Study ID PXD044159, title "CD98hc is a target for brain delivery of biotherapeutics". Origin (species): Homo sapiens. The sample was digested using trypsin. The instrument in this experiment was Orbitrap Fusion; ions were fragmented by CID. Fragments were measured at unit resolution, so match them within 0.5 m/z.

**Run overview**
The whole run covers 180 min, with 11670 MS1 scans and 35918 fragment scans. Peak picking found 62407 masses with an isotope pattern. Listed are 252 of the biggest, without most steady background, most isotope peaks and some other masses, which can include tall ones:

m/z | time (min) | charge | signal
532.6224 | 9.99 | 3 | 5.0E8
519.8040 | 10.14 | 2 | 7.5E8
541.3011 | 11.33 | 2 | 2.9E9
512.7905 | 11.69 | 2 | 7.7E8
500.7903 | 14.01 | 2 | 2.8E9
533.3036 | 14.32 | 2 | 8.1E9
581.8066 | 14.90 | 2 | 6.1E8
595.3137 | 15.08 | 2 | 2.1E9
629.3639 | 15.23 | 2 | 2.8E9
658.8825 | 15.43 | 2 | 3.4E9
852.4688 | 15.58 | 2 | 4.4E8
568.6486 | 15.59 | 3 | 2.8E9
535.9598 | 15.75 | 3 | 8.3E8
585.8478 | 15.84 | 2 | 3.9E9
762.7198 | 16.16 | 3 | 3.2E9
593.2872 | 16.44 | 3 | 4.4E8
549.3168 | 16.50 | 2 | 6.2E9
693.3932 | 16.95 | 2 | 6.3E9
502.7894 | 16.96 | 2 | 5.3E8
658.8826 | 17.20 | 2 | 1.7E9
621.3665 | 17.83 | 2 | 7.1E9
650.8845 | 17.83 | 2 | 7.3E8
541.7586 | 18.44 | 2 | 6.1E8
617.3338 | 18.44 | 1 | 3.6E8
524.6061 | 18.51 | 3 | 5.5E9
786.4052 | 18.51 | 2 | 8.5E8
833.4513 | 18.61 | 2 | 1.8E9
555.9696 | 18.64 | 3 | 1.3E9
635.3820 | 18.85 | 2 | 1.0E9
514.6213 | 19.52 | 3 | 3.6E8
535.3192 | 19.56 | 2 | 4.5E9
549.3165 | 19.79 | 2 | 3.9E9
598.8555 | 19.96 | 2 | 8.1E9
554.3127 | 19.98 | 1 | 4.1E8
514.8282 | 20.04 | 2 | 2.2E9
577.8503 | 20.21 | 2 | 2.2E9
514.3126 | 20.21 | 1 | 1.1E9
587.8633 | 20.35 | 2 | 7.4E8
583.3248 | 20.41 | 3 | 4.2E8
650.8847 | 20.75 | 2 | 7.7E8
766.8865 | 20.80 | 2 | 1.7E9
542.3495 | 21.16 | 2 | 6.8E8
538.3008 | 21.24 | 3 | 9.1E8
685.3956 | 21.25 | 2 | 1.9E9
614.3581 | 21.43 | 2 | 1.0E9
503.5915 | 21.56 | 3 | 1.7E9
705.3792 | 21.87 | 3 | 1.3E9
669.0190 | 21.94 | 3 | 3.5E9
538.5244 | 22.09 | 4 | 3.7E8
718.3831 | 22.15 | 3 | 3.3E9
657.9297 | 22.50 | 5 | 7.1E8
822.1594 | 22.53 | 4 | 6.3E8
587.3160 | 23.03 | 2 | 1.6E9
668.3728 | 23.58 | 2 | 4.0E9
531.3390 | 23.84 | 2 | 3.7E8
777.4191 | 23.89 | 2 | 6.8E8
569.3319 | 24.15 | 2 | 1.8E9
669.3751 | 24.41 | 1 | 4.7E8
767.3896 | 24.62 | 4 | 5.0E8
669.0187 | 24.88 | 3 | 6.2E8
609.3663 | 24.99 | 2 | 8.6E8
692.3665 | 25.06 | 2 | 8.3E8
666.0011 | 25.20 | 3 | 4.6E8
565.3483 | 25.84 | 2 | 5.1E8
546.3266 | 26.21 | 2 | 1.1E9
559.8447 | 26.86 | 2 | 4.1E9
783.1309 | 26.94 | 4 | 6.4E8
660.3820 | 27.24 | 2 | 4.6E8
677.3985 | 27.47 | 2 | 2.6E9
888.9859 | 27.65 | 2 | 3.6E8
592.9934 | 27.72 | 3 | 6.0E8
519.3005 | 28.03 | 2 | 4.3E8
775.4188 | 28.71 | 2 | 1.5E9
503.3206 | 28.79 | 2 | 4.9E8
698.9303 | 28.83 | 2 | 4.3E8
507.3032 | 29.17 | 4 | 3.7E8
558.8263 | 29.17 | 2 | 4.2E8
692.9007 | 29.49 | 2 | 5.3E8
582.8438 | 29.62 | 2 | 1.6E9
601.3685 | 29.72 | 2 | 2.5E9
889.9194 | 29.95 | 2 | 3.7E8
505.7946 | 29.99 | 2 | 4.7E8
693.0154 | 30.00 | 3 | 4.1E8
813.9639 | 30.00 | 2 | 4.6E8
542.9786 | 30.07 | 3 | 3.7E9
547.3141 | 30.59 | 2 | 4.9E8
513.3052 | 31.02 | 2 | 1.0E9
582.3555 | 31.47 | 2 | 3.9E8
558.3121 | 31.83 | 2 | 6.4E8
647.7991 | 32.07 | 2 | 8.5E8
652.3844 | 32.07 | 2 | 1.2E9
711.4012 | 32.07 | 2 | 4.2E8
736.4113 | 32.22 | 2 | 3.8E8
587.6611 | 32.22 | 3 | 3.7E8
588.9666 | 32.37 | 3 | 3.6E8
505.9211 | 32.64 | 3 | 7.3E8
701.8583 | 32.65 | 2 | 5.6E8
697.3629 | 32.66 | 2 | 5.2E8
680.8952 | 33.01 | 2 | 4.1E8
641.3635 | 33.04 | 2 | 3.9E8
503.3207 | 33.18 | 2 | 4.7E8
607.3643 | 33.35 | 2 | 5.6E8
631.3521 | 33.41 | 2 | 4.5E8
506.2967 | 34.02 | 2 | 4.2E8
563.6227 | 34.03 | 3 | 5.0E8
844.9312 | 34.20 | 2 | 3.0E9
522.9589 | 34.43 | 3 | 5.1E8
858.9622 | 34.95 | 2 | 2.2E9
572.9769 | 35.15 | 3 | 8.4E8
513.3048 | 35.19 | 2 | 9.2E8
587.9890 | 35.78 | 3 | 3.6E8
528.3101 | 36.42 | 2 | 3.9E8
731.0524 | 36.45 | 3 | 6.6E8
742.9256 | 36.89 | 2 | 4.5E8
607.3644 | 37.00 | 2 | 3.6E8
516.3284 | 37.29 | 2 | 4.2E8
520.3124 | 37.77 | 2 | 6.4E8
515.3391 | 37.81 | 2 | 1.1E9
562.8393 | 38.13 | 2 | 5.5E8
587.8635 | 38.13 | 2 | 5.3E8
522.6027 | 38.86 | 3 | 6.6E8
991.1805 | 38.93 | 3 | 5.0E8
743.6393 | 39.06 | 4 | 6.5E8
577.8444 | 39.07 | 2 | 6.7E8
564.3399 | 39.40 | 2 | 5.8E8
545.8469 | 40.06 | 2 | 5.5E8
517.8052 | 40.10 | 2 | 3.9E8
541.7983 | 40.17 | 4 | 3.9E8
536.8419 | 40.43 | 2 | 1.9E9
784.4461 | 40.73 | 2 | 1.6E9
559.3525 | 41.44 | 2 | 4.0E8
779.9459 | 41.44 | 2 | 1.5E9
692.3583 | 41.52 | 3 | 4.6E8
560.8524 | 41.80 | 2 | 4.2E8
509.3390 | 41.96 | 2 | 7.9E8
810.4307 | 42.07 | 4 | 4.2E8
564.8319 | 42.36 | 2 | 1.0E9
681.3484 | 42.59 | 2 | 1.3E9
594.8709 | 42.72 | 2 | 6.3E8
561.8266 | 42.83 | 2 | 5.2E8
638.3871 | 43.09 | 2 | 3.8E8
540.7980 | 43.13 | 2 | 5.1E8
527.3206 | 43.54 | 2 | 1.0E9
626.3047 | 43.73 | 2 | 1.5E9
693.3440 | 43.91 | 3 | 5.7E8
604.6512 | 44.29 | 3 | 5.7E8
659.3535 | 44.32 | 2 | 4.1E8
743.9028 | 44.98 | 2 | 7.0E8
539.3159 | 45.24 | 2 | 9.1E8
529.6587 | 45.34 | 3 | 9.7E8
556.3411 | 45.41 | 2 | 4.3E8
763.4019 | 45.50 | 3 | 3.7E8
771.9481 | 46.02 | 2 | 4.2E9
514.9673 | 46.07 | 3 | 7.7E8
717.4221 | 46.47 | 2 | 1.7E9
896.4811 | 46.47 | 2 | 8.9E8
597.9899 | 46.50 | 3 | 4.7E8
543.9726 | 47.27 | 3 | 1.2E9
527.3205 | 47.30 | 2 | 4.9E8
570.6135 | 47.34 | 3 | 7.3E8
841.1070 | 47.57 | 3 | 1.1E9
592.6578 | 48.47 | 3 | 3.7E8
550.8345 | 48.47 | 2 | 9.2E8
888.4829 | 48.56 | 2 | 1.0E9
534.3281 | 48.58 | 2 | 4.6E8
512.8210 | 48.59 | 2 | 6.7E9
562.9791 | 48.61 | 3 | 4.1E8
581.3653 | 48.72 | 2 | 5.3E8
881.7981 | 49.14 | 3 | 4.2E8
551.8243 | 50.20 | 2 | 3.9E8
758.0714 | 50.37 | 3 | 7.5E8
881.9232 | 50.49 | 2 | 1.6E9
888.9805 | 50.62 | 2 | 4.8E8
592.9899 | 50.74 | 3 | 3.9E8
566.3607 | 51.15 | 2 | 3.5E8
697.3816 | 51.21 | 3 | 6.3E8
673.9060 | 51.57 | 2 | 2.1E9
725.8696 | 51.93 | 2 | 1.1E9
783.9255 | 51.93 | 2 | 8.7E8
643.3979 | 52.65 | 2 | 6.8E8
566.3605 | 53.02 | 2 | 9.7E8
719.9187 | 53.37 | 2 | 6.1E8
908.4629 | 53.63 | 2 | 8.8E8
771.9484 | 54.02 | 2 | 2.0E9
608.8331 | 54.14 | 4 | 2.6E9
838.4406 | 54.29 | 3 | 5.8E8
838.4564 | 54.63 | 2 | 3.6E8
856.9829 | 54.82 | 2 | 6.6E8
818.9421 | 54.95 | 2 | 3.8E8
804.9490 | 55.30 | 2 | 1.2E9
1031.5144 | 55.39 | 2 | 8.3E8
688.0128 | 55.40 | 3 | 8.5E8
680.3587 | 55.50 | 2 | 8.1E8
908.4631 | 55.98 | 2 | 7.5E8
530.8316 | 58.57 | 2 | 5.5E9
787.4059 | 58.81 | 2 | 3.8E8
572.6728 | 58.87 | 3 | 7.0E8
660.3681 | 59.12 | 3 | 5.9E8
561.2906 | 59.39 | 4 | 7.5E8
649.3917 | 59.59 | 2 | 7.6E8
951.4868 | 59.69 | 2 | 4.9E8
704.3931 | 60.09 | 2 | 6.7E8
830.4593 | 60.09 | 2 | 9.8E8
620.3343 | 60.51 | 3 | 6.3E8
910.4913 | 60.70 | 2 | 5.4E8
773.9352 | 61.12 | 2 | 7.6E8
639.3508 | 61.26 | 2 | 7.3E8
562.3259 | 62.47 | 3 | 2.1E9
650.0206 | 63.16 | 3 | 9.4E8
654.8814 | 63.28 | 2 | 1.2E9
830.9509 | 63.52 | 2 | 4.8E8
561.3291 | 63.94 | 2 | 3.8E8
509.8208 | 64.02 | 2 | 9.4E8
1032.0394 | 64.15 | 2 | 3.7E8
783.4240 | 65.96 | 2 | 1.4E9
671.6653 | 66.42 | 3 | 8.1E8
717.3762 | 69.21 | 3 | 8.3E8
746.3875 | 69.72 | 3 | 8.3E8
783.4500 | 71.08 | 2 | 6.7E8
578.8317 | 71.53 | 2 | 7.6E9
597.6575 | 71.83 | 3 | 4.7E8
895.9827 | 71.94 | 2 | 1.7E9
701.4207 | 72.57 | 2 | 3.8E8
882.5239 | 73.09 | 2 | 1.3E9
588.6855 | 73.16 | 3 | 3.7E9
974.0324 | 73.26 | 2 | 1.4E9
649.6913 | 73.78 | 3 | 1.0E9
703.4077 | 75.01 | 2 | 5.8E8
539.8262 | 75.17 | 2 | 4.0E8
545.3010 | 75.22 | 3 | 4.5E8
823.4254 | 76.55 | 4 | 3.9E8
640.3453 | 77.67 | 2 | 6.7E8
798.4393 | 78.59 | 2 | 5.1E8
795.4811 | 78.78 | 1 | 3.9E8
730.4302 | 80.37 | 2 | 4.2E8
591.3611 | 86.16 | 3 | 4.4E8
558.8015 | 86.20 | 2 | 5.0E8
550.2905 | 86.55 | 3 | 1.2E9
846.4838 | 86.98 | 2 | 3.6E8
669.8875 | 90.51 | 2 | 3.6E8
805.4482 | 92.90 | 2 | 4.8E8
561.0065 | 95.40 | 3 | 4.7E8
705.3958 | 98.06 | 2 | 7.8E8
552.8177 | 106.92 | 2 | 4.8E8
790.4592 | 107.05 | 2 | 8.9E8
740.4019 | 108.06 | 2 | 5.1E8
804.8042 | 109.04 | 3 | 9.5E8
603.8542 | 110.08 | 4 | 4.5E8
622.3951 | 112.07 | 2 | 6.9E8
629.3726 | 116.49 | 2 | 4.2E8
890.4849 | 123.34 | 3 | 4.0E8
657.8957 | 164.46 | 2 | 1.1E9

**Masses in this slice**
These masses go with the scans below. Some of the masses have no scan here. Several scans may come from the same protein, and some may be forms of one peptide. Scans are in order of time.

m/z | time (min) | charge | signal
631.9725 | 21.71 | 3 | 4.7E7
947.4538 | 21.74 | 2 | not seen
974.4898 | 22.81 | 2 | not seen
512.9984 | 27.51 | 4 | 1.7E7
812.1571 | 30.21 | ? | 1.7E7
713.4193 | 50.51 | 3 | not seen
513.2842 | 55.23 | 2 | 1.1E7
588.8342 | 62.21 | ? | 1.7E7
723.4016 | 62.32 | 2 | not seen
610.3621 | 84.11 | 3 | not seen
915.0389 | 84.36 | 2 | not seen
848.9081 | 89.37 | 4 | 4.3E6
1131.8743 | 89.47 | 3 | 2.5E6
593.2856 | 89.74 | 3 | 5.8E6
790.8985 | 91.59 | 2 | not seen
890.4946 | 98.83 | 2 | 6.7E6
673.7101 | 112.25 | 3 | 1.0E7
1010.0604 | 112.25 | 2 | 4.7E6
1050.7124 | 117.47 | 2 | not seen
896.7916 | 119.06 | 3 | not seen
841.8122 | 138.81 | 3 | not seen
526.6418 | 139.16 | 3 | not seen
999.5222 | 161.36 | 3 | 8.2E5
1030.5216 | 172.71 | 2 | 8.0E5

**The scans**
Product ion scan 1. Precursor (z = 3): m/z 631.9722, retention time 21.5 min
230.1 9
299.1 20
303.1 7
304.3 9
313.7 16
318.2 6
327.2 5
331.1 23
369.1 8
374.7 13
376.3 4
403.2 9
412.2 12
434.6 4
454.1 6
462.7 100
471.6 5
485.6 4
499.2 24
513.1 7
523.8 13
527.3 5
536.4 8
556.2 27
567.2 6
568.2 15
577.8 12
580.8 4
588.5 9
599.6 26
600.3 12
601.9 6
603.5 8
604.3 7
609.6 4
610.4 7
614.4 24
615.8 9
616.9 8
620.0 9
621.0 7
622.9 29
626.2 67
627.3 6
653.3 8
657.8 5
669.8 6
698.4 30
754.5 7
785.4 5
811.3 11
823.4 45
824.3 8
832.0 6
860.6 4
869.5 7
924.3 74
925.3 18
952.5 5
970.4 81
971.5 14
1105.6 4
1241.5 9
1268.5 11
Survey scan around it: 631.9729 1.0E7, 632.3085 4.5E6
What each peak is: y3 369.1; y5 513.1; y6 626.2; y6 2+ 313.7; y8 811.3; y9 924.3; y9 2+ 462.7; y10 2+ 536.4; y12 1241.5; y13 2+ 669.8; y14 2+ 698.4; b3 499.2; b4 556.2; b5 653.3; b7 823.4; b7 2+ 412.2; b8 970.4; b8 2+ 485.6; b11 1268.5; b15 2+ 832.0; b16 2+ 860.6; y10-H2O 2+ 527.3; b8-H2O 952.5; y6 iso1 627.3; b7 iso1 824.3; y9 iso1 925.3; b8 iso1 971.5
Ranked matches: {"(+229.16)-GPDGPP(+15.99)GFP(+15.99)GQP(+15.99)GSHGR": "75%"}
Source protein: Collagen alpha-4(IV) chain (COL4A4, P53420), if the peptide is right

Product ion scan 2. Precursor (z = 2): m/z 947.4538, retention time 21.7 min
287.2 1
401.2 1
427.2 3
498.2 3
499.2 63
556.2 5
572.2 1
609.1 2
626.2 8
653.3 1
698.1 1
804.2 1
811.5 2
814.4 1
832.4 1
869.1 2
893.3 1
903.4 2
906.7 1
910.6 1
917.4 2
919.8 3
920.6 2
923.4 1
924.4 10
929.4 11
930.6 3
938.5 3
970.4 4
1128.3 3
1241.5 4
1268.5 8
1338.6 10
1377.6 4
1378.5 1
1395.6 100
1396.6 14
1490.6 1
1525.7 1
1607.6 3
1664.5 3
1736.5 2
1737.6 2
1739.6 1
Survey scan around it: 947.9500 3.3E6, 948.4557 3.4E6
What each peak is: y6 626.2; y9 924.4; y11 1128.3; y12 1241.5; y13 1338.6; y14 1395.6; y16 1607.6; b1 287.2; b3 499.2; b4 556.2; b8 970.4; b11 1268.5; b14 1525.7; y14-H2O 1377.6; precursor-H2O 2+ 938.5; y14 iso1 1396.6
Ranked matches: {"(+229.16)-GPDGPP(+15.99)GFP(+15.99)GQP(+15.99)GSHGR": "75%"}
Source protein: Collagen alpha-4(IV) chain (COL4A4, P53420), if the peptide is right

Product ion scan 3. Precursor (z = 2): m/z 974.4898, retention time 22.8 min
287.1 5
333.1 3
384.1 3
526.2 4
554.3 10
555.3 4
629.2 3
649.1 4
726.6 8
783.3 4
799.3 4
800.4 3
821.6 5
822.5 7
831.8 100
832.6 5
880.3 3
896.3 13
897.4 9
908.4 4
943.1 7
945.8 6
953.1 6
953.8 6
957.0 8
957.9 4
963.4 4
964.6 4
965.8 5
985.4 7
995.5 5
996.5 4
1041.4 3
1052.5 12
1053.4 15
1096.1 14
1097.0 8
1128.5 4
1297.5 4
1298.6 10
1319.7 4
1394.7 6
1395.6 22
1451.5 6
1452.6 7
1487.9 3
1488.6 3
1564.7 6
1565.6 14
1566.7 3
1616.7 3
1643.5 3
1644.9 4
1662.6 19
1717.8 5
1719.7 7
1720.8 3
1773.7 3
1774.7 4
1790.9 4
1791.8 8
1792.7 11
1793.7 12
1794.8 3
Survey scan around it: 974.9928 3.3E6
What each peak is: y3 333.1; y7 629.2; y9 799.3; y10 896.3; y15 1297.5; y16 1394.7; y17 1451.5; y17 2+ 726.6; y18 1564.7; y19 2+ 831.8; b1 287.1; b2 384.1; b4 554.3; b7 821.6; b8 908.4; b9 995.5; b10 1052.5; b13 1319.7; b19 1773.7; a4 526.2; a8 880.3; b4 iso1 555.3; y10 iso1 897.4; b9 iso1 996.5; b19 iso1 1774.7
Ranked matches: {"(+229.16)-GPP(+15.99)GPP(+15.99)GSSGPP(+15.99)GPAGATGR": "70%"}
Source protein: Collagen alpha-4(IV) chain (COL4A4, P53420), if the peptide is right

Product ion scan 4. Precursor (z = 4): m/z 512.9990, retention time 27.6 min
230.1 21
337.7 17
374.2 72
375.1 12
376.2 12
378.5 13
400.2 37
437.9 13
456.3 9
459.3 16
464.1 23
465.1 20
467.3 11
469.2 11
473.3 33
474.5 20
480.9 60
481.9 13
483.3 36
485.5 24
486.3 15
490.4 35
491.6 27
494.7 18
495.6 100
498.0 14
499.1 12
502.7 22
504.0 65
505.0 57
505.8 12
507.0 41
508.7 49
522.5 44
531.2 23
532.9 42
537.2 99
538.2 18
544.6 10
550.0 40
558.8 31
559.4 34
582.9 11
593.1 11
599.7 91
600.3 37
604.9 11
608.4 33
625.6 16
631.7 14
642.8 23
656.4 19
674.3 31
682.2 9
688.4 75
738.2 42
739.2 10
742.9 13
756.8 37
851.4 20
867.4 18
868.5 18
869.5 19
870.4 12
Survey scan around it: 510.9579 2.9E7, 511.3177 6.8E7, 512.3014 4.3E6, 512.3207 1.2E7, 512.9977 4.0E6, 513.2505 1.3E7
What each peak is: y3 374.2; y4 537.2; y5 674.3; y5 2+ 337.7; y7 2+ 467.3; y8 2+ 531.2; y9 2+ 599.7; y9 3+ 400.2; b2 464.1; b4 738.2; b5 851.4; b6 2+ 494.7; b7 2+ 558.8; b8 2+ 608.4; b9 2+ 688.4; b10 2+ 756.8; precursor-H2O 4+ 508.7; y3 iso1 375.1; y4 iso1 538.2; b4 iso1 739.2
Ranked matches: {"(+229.16)-AYC(+57.02)NIHQVC(+57.02)HYAQR": "99%"}
Source protein: Collagen alpha-4(IV) chain (COL4A4, P53420)

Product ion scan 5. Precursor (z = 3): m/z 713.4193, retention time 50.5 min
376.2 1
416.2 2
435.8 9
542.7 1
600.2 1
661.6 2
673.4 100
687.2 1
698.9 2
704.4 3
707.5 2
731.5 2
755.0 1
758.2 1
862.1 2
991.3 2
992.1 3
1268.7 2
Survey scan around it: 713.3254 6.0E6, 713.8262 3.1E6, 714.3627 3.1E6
What each peak is: y3 2+ 435.8; y8 2+ 704.4; b2 416.2; b10 1268.7
Ranked matches: {"(+229.16)-ADTLTPPEVDHK(+229.16)K(+229.16)": "90%"}
Source protein: Septin-4 (SEPTIN4, O43236)

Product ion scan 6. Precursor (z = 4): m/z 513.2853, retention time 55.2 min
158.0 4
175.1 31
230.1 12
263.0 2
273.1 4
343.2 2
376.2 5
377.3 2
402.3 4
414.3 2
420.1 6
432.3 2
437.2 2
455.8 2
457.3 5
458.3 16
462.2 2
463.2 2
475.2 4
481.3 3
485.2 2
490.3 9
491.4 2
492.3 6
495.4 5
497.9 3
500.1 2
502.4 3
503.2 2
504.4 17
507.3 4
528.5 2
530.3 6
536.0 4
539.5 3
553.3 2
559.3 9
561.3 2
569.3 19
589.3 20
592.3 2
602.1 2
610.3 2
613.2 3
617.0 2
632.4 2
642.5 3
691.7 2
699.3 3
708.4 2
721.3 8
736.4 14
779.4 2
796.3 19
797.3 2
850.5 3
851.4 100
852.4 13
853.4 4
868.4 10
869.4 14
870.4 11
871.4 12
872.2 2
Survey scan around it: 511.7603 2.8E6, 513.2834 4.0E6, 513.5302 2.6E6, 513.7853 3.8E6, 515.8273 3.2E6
What each peak is: y1 175.1; y14 3+ 569.3; y4 or b2 458.3
Ranked matches: {"(+229.16)-DIDLTRM(+15.99)EYIPVAIR": "35%"}
Source protein: Dynein axonemal heavy chain 1 (DNAH1, Q9P2D7), if the peptide is right

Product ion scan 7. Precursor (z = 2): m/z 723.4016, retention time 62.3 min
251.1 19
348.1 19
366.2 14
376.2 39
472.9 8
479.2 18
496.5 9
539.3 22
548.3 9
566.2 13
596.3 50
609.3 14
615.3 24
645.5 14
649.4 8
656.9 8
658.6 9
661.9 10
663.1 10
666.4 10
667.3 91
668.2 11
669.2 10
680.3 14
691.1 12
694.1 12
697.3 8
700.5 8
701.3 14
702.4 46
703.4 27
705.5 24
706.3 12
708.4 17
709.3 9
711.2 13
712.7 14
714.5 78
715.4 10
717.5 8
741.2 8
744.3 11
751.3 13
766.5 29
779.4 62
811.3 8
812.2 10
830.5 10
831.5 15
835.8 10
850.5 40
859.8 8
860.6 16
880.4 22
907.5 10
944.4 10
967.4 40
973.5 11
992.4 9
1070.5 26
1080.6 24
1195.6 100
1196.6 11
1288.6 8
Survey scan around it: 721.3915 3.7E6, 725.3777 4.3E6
What each peak is: y1 376.2; y2 539.3; y3 596.3; y4 667.3; y5 766.5; y6 880.4; y7 967.4; y8 1080.6; y9 1195.6; b2 251.1; b3 366.2; b4 479.2; b5 566.2; b6 680.3; b7 779.4; b8 850.5; b9 907.5; b10 1070.5; y4-H2O 649.4; b3-H2O 348.1; b5-H2O 548.3; a7 751.3; precursor-H2O 2+ 714.5; y4 iso1 668.2; y9 iso1 1196.6
Ranked matches: {"HLDLSNVAGYK(+229.16)": "99%"}
Source protein: Protein kinase C and casein kinase substrate in neurons protein 2 (PACSIN2, Q9UNF0)

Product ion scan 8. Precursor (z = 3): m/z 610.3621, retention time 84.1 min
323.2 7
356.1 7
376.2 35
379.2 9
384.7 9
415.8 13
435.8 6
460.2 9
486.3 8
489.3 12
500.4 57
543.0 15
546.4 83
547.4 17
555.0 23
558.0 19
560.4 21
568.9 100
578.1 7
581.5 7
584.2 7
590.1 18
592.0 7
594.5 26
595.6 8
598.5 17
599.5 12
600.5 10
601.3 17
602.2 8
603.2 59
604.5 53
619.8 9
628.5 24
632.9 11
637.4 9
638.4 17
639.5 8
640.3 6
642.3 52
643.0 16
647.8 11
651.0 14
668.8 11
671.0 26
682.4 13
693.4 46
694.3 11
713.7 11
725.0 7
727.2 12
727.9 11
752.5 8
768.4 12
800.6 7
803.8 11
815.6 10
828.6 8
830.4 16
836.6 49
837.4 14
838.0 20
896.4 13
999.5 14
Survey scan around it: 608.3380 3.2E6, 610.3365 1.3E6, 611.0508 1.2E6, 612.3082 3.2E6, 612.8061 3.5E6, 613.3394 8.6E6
What each peak is: y1 376.2; y2 489.3; y3 546.4; y4 693.4; y5 830.4; y5 2+ 415.8; y8 2+ 601.3; b3 628.5; b4 2+ 379.2; b5 2+ 435.8; b6 999.5; b6 2+ 500.4; b7 2+ 568.9; b8 2+ 642.3; b9 2+ 671.0; b10 2+ 727.9; precursor-H2O 3+ 604.5; y3 iso1 547.4; y4 iso1 694.3
Ranked matches: {"(+229.16)-IREEIEHFGIK(+229.16)": "99%"}
Source protein: Septin-4 (SEPTIN4, O43236)

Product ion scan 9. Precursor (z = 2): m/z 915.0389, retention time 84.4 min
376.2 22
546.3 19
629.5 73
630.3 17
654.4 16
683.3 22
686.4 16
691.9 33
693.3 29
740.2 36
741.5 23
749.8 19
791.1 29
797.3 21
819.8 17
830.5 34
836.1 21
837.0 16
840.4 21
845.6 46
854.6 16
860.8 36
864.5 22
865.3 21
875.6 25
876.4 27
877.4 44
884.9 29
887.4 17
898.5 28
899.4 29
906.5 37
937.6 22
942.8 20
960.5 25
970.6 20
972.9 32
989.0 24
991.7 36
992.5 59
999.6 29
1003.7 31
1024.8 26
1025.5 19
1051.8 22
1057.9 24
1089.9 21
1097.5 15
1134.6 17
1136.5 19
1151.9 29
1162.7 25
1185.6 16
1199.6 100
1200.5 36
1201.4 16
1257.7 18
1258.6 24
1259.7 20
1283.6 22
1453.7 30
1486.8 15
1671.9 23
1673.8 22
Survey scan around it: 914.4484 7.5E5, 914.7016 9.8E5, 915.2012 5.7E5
Same neutral mass as scan 8, at another charge and at about the same time. The peaks in common include that scan's b6, y1, y3, y4 and y5.
What each peak is: y1 376.2; y3 546.3; y4 693.3; y5 830.5; y10 1486.8; b6 999.6; b7 1136.5; b8 1283.6; b10 1453.7
Ranked matches: {"(+229.16)-IREEIEHFGIK(+229.16)": "90%"}
Source protein: Septin-4 (SEPTIN4, O43236)

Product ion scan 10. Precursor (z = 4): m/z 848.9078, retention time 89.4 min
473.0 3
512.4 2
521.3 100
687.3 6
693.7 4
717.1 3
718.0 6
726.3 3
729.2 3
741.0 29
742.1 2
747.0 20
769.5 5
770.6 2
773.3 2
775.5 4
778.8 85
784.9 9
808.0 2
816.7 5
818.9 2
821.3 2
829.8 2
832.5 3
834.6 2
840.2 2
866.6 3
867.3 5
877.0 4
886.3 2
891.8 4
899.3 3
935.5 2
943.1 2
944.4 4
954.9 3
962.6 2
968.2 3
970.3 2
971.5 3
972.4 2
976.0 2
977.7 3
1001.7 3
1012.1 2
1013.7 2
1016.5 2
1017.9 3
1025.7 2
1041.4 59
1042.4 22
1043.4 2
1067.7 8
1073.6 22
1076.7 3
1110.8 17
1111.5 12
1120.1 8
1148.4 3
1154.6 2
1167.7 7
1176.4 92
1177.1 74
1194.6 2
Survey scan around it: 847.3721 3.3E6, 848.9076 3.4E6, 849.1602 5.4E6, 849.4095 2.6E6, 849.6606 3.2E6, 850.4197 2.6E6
What each peak is: y5 687.3; y7 944.4; y8 1041.4; y8 2+ 521.3; y9 1154.6; b13 2+ 778.8; b19 2+ 1120.1; b20 2+ 1176.4; b18-H2O 2+ 1067.7; b19-NH3 2+ or b19-H2O 2+ 1111.5; y8 iso1 1042.4
Ranked matches: {"(+229.16)-C(+57.02)AVC(+57.02)EAPAQAVAVHSQDQSIPPC(+57.02)PQTWR": "99%"}
Source protein: Collagen alpha-4(IV) chain (COL4A4, P53420)

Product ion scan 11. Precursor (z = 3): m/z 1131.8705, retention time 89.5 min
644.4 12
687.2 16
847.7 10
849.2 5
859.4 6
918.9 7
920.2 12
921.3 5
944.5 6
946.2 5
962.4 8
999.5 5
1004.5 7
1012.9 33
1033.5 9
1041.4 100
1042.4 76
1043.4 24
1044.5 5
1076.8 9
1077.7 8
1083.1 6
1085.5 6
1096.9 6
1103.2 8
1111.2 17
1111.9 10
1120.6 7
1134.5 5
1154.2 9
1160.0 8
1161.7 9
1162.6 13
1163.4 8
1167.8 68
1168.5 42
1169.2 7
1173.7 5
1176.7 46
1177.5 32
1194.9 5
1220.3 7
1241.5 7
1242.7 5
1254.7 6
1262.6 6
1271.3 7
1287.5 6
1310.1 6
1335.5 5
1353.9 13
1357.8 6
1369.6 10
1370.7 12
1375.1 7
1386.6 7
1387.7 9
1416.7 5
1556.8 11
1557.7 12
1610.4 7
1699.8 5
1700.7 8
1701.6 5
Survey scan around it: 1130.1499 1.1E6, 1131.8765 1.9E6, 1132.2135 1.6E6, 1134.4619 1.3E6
What each peak is: y5 687.2; y7 944.5; y8 1041.4; y9 1154.2; y10 1241.5; y11 1369.6; y14 1700.7; b6 920.2; b10 1287.5; b10 2+ 644.4; b11 1386.6; b13 1556.8; b14 2+ 847.7; b17 2+ 1012.9; b18 2+ 1076.8; b19 2+ 1120.6; b20 2+ 1176.7; b23 2+ 1353.9; b27 2+ 1610.4; b19-NH3 2+ or b19-H2O 2+ 1111.9; b20-NH3 2+ or b20-H2O 2+ 1168.5; b6 iso1 921.3; y8 iso1 1042.4; b13 iso1 1557.7; y14 iso1 1701.6
Ranked matches: {"(+229.16)-C(+57.02)AVC(+57.02)EAPAQAVAVHSQ(+0.98)DQSIPPC(+57.02)PQTWR": "35%", "(+229.16)-C(+57.02)AVC(+57.02)EAPAQAVAVHSQDQ(+0.98)SIPPC(+57.02)PQTWR": "15%", "(+229.16)-C(+57.02)AVC(+57.02)EAPAQ(+0.98)AVAVHSQDQSIPPC(+57.02)PQTWR": "15%"}
Source protein: Collagen alpha-4(IV) chain (COL4A4, P53420), if the peptide is right

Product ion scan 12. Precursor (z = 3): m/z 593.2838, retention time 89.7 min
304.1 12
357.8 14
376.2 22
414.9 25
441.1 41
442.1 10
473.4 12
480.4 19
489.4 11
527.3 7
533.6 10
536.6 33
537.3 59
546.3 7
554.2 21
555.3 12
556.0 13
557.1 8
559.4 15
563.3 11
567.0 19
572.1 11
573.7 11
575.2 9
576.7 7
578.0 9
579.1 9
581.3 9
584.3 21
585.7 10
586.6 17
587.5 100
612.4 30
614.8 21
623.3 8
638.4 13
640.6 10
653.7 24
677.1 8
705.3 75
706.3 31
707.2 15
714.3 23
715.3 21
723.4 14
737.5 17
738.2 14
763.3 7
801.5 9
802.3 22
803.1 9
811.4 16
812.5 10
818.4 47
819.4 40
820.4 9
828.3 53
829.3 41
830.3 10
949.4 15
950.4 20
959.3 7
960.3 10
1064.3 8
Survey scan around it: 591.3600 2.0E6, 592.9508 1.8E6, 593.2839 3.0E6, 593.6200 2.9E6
What each peak is: y2 304.1; y3 441.1; y4 554.2; y5 714.3; y6 828.3; y6 2+ 414.9; y7 959.3; y7 2+ 480.4; y8 2+ 536.6; b4 705.3; b5 818.4; b6 949.4; b8 2+ 612.4; b10 2+ 737.5; b11 2+ 802.3; y3 iso1 442.1; b4 iso1 706.3
Ranked matches: {"(+229.16)-LC(+57.02)SDLMNC(+57.02)LHER isolated at M+1": "65%", "(+229.16)-LC(+57.02)SDLMN(+0.98)C(+57.02)LHER": "20%"}
Source protein: Protein kinase C and casein kinase substrate in neurons protein 2 (PACSIN2, Q9UNF0)

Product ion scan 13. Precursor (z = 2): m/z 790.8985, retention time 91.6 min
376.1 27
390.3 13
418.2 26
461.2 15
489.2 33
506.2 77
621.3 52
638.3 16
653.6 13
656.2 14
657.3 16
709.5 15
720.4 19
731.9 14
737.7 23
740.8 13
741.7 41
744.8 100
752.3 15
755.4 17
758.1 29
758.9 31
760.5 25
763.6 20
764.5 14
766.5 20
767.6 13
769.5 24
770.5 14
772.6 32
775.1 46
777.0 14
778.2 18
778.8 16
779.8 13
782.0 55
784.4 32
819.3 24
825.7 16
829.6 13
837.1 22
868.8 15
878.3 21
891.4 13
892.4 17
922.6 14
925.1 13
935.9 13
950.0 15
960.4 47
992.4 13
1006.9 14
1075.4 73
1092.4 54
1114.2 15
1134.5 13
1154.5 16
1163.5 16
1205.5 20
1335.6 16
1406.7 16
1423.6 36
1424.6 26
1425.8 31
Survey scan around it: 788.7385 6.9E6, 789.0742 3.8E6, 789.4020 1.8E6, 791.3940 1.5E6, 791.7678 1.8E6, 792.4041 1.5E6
What each peak is: y4 506.2; y5 621.3; y10 1092.4; y11 1163.5; b2 418.2; b3 489.2; b5 657.3; b8 960.4; b9 1075.4; b11 1335.6; b12 1406.7; y3-NH3 376.1; a2 390.3; a3 461.2; precursor-H2O 2+ 782.0
Ranked matches: {"(+229.16)-GMAPASTDDLFAR": "99%"}
Source protein: Signal-induced proliferation-associated protein 1 (SIPA1, Q96FS4)

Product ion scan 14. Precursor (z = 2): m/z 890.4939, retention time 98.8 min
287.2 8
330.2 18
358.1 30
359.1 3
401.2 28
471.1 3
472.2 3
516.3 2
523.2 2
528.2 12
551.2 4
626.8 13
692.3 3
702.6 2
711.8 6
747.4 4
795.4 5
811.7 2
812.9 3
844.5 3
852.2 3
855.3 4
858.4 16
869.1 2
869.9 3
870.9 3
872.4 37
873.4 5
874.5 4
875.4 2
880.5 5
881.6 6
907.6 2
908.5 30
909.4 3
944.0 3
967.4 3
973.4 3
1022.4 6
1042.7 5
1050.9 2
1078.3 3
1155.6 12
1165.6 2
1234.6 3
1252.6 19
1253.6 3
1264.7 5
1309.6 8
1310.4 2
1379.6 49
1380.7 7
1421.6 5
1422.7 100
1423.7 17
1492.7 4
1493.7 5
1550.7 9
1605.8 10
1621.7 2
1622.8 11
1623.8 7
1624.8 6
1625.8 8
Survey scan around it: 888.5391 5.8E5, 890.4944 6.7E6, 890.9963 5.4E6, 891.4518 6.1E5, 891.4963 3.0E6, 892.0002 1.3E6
What each peak is: y3 401.2; y4 516.3; y8 872.4; y10 1042.7; y11 1155.6; y12 1252.6; y12 2+ 626.8; y13 1309.6; y14 1422.7; y14 2+ 711.8; y15 1493.7; y15 2+ 747.4; b1 287.2; b2 358.1; b3 471.1; b4 528.2; b7 795.4; b8 908.5; b11 1165.6; b12 1264.7; b13 1379.6; b14 1492.7; b15 1605.8; y8-NH3 855.3; y12-H2O 1234.6; a2 330.2; a8 880.5; precursor-H2O 2+ 881.6; b2 iso1 359.1; y8 iso1 873.4; b8 iso1 909.4; y12 iso1 1253.6; y13 iso1 1310.4; b13 iso1 1380.7; y14 iso1 1423.7
Ranked matches: {"(+229.16)-GAP(+15.99)GPP(+15.99)GLP(+15.99)GSVDLLR": "75%"}
Source protein: Collagen alpha-4(IV) chain (COL4A4, P53420), if the peptide is right

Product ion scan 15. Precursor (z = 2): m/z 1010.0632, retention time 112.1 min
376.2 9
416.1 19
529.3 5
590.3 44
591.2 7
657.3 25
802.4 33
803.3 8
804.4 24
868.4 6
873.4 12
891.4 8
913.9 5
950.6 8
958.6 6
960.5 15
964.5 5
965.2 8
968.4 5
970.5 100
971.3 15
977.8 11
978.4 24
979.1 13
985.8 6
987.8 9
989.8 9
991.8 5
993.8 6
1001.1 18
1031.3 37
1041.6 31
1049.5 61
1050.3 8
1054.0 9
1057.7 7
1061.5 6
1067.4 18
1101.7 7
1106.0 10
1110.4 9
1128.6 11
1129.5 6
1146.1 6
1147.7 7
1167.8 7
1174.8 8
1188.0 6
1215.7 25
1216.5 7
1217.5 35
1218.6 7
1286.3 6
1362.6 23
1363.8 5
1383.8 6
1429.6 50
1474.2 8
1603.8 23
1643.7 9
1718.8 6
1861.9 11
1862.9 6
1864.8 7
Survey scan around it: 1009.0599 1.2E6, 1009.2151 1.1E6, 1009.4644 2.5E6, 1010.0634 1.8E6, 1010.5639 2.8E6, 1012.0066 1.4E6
What each peak is: y1 376.2; y3 590.3; y5 802.4; y7 970.5; y8 1041.6; y9 1128.6; y10 1215.7; y11 1362.6; y13 1603.8; y14 1718.8; b2 416.1; b3 529.3; b4 657.3; b5 804.4; b6 891.4; b7 978.4; b8 1049.5; b10 1217.5; b12 1429.6; b14 1643.7; b7-H2O 960.5; y6 or b6-H2O 873.4; precursor-H2O 2+ 1001.1; y3 iso1 591.2; y5 iso1 803.3; y7 iso1 971.3; b8 iso1 1050.3; y10 iso1 1216.5; b10 iso1 1218.6; y11 iso1 1363.8
Ranked matches: {"(+229.16)-ADLQFSSAPAPDTLK(+229.16)": "99%"}
Source protein: Collagen alpha-4(IV) chain (COL4A4, P53420)

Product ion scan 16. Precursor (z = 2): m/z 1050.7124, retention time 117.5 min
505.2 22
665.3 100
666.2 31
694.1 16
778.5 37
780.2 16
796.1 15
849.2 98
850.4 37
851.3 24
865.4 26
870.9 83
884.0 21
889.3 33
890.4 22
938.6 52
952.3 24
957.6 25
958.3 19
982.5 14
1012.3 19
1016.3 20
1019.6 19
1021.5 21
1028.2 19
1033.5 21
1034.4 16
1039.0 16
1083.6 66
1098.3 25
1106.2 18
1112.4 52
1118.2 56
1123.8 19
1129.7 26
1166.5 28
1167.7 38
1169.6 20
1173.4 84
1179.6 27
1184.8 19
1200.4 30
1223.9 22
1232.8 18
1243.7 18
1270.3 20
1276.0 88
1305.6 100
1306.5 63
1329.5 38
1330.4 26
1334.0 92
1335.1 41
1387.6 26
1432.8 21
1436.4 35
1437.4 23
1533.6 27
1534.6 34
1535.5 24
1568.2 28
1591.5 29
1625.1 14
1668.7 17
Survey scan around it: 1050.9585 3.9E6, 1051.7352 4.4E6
What each peak is: no assignments
Ranked matches: none found

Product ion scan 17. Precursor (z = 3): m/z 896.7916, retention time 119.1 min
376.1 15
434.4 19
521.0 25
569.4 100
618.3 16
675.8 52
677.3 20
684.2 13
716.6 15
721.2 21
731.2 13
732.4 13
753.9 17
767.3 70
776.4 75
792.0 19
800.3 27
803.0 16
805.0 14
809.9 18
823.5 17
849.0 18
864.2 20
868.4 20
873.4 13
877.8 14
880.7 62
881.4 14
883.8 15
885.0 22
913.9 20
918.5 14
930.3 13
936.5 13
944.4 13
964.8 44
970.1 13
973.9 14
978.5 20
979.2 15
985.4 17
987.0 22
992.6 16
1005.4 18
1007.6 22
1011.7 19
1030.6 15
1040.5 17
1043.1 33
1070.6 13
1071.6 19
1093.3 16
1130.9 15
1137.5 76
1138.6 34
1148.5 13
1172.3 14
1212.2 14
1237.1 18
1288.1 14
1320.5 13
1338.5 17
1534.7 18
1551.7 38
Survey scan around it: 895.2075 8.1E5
What each peak is: y10 1040.5; y11 1137.5; y11 2+ 569.4; y14 1338.5; b8 2+ 618.3; b9 2+ 675.8; b12 1551.7; b12 2+ 776.4; b14 2+ 873.4; b17 2+ 979.2; b19 2+ 1093.3; y8-H2O 868.4; b12-H2O 2+ 767.3; b17-H2O 2+ 970.1; y11 iso1 1138.6
Ranked matches: {"(+229.16)-QLLHLC(+57.02)LQDGGSPPGPGDLAEER": "90%"}
Source protein: Signal-induced proliferation-associated protein 1 (SIPA1, Q96FS4)

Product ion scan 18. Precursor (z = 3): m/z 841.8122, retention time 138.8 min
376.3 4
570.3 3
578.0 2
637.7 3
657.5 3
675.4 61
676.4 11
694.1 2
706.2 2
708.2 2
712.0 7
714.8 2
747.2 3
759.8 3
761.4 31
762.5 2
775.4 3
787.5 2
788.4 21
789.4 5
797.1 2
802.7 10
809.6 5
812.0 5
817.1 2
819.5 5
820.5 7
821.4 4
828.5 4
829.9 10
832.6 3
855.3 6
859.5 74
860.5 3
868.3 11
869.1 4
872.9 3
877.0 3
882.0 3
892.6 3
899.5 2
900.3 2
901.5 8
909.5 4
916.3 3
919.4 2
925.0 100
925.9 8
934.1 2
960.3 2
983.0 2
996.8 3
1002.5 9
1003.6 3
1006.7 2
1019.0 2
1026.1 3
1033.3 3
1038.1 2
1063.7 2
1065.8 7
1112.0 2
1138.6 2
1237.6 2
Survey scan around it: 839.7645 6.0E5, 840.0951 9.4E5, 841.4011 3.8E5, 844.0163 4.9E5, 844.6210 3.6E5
What each peak is: y1 376.3; y4 675.4; y5 788.4; y6 901.5; y7 1002.5; b4 570.3; b9 1138.6; b10 1237.6; b13 2+ 761.4; b14 2+ 812.0; b15 2+ 868.3; b16 2+ 925.0; b14-H2O 2+ 802.7; b15-H2O 2+ 859.5; y4 iso1 676.4; y5 iso1 789.4; y7 iso1 1003.6
Ranked matches: {"(+229.16)-GAPDPVQDEVQGVTLLPTTK(+229.16)": "90%"}
Source protein: Signal-induced proliferation-associated protein 1 (SIPA1, Q96FS4)

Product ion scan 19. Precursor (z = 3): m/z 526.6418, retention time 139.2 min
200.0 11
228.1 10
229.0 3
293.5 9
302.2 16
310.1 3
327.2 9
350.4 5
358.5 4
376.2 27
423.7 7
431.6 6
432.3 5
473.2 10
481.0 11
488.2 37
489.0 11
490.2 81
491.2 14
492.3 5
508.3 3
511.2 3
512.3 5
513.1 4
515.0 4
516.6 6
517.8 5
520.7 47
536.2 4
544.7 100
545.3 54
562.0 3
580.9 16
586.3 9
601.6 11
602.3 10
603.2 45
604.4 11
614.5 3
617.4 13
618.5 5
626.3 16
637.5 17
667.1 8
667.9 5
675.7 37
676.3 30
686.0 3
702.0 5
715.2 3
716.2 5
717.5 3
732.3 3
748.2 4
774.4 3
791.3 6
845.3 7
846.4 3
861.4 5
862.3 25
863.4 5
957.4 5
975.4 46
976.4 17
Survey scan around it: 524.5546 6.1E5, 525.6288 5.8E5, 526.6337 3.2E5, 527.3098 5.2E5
What each peak is: y1 376.2; y4 732.3; y5 861.4; y6 2+ 488.2; y7 2+ 544.7; b2 490.2; b4 717.5; b5 2+ 423.7; b8 2+ 601.6; b3-H2O 586.3; precursor-H2O 3+ 520.7; b2 iso1 491.2
Ranked matches: {"(+229.16)-MENLESRLK(+229.16)": "98%"}
Source protein: F-box and WD repeat domain containing protein 10B (FBXW10B, O95170) (or a close relative)

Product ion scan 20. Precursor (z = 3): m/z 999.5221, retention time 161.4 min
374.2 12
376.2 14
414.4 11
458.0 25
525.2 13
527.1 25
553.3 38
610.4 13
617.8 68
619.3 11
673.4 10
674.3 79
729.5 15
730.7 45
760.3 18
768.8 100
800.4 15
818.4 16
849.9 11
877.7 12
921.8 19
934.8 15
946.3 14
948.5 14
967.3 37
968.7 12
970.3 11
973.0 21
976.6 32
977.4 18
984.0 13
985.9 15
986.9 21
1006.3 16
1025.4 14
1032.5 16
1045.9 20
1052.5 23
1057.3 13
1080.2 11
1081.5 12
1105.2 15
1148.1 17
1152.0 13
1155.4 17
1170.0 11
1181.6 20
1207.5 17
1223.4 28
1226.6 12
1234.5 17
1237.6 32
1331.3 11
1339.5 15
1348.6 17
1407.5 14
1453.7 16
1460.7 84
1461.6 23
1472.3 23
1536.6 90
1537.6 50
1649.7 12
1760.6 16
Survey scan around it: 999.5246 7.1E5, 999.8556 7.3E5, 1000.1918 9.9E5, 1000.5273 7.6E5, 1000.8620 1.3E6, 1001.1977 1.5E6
What each peak is: y1 376.2; y9 1237.6; y9 2+ 619.3; y12 1536.6; y12 2+ 768.8; y13 1649.7; y15 2+ 946.3; y17 2+ 1045.9; b6 1006.3; b7 2+ 553.3; b8 1234.5; b8 2+ 617.8; b9 2+ 674.3; b10 1460.7; b10 iso1 1461.6; y12 iso1 1537.6
Ranked matches: {"(+229.16)-QQNFC(+57.02)VVELLPSDPEYNTVASK(+229.16)": "90%"}
Source protein: Protein mono-ADP-ribosyltransferase PARP14 (PARP14, Q460N5)

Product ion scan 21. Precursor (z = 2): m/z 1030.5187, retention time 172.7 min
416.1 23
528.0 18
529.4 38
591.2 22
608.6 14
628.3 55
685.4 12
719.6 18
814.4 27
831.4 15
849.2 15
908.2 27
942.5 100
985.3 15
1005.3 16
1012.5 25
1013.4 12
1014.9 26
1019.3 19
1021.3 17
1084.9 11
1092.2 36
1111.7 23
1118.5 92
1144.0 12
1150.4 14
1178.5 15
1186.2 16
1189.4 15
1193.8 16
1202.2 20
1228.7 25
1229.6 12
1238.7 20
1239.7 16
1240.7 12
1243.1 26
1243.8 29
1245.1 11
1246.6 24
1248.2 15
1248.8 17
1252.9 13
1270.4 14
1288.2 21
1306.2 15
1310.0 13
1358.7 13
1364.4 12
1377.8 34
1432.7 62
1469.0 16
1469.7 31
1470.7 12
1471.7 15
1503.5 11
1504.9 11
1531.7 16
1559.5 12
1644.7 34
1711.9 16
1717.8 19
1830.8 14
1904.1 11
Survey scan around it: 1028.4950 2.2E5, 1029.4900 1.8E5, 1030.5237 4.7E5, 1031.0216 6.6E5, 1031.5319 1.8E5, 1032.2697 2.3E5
What each peak is: y5 591.2; y9 1118.5; y10 1246.6; y11 1432.7; y12 1531.7; y13 1644.7; b2 416.1; b3 529.4; b4 628.3; b5 814.4; b6 942.5; b10 1469.7; b12 1711.9; b10 iso1 1470.7
Ranked matches: {"(+229.16)-ADLVWQPWEDLESSR": "99%"}
Source protein: Mitotic deacetylase-associated SANT domain protein (MIDEAS, Q6PJG2)

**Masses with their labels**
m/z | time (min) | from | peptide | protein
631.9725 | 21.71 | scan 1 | (+229.16)-GPDGPP(+15.99)GFP(+15.99)GQP(+15.99)GSHGR (uncertain) | COL4A4, if the peptide is right
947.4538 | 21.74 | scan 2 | (+229.16)-GPDGPP(+15.99)GFP(+15.99)GQP(+15.99)GSHGR (uncertain) | COL4A4, if the peptide is right
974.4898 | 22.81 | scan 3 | (+229.16)-GPP(+15.99)GPP(+15.99)GSSGPP(+15.99)GPAGATGR (uncertain) | COL4A4, if the peptide is right
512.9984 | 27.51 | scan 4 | (+229.16)-AYC(+57.02)NIHQVC(+57.02)HYAQR | COL4A4
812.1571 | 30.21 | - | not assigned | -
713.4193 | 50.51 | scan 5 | (+229.16)-ADTLTPPEVDHK(+229.16)K(+229.16) | SEPTIN4
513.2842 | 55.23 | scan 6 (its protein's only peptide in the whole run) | (+229.16)-DIDLTRM(+15.99)EYIPVAIR (only a guess) | DNAH1, if the peptide is right (rests on one peptide)
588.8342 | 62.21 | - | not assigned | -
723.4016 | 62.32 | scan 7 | HLDLSNVAGYK(+229.16) | PACSIN2
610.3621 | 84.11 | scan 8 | (+229.16)-IREEIEHFGIK(+229.16) | SEPTIN4
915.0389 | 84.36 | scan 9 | (+229.16)-IREEIEHFGIK(+229.16) | SEPTIN4
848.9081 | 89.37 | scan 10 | (+229.16)-C(+57.02)AVC(+57.02)EAPAQAVAVHSQDQSIPPC(+57.02)PQTWR | COL4A4
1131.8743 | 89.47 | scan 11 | (+229.16)-C(+57.02)AVC(+57.02)EAPAQAVAVHSQ(+0.98)DQSIPPC(+57.02)PQTWR (only a guess) | COL4A4, if the peptide is right
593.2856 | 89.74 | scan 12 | (+229.16)-LC(+57.02)SDLMNC(+57.02)LHER isolated at M+1 (uncertain) | PACSIN2
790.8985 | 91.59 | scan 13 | (+229.16)-GMAPASTDDLFAR | SIPA1
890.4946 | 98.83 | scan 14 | (+229.16)-GAP(+15.99)GPP(+15.99)GLP(+15.99)GSVDLLR (uncertain) | COL4A4, if the peptide is right
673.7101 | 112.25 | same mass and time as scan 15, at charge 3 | (+229.16)-ADLQFSSAPAPDTLK(+229.16) | COL4A4
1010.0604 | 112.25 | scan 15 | (+229.16)-ADLQFSSAPAPDTLK(+229.16) | COL4A4
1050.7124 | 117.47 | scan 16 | not assigned | -
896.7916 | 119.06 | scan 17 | (+229.16)-QLLHLC(+57.02)LQDGGSPPGPGDLAEER | SIPA1
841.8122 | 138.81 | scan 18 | (+229.16)-GAPDPVQDEVQGVTLLPTTK(+229.16) | SIPA1
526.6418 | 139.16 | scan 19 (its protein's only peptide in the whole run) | (+229.16)-MENLESRLK(+229.16) | FBXW10B (or a close relative) (rests on one peptide)
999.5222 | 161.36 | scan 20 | (+229.16)-QQNFC(+57.02)VVELLPSDPEYNTVASK(+229.16) | PARP14
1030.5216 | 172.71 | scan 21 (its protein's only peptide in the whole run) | (+229.16)-ADLVWQPWEDLESSR | MIDEAS (rests on one peptide)

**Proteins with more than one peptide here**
- Scans 4, 10 and 15: 3 peptides of Collagen alpha-4(IV) chain (COL4A4, P53420). These scans cover residues 1523-1536, 1566-1593 and 1657-1671 of its 1690 residues. Scans 1, 2, 3, 11 and 14 may belong here too.
- Scans 5, 8 and 9: 2 peptides of Septin-4 (SEPTIN4, O43236). These scans cover residues 291-303 and 306-316 of its 478 residues.
- Scans 7 and 12: 2 peptides of Protein kinase C and casein kinase substrate in neurons protein 2 (PACSIN2, Q9UNF0). These scans cover residues 37-48 and 254-264 of its 486 residues.
- Scans 13, 17 and 18: 3 peptides of Signal-induced proliferation-associated protein 1 (SIPA1, Q96FS4). These scans cover residues 14-26 and 786-828 of its 1042 residues.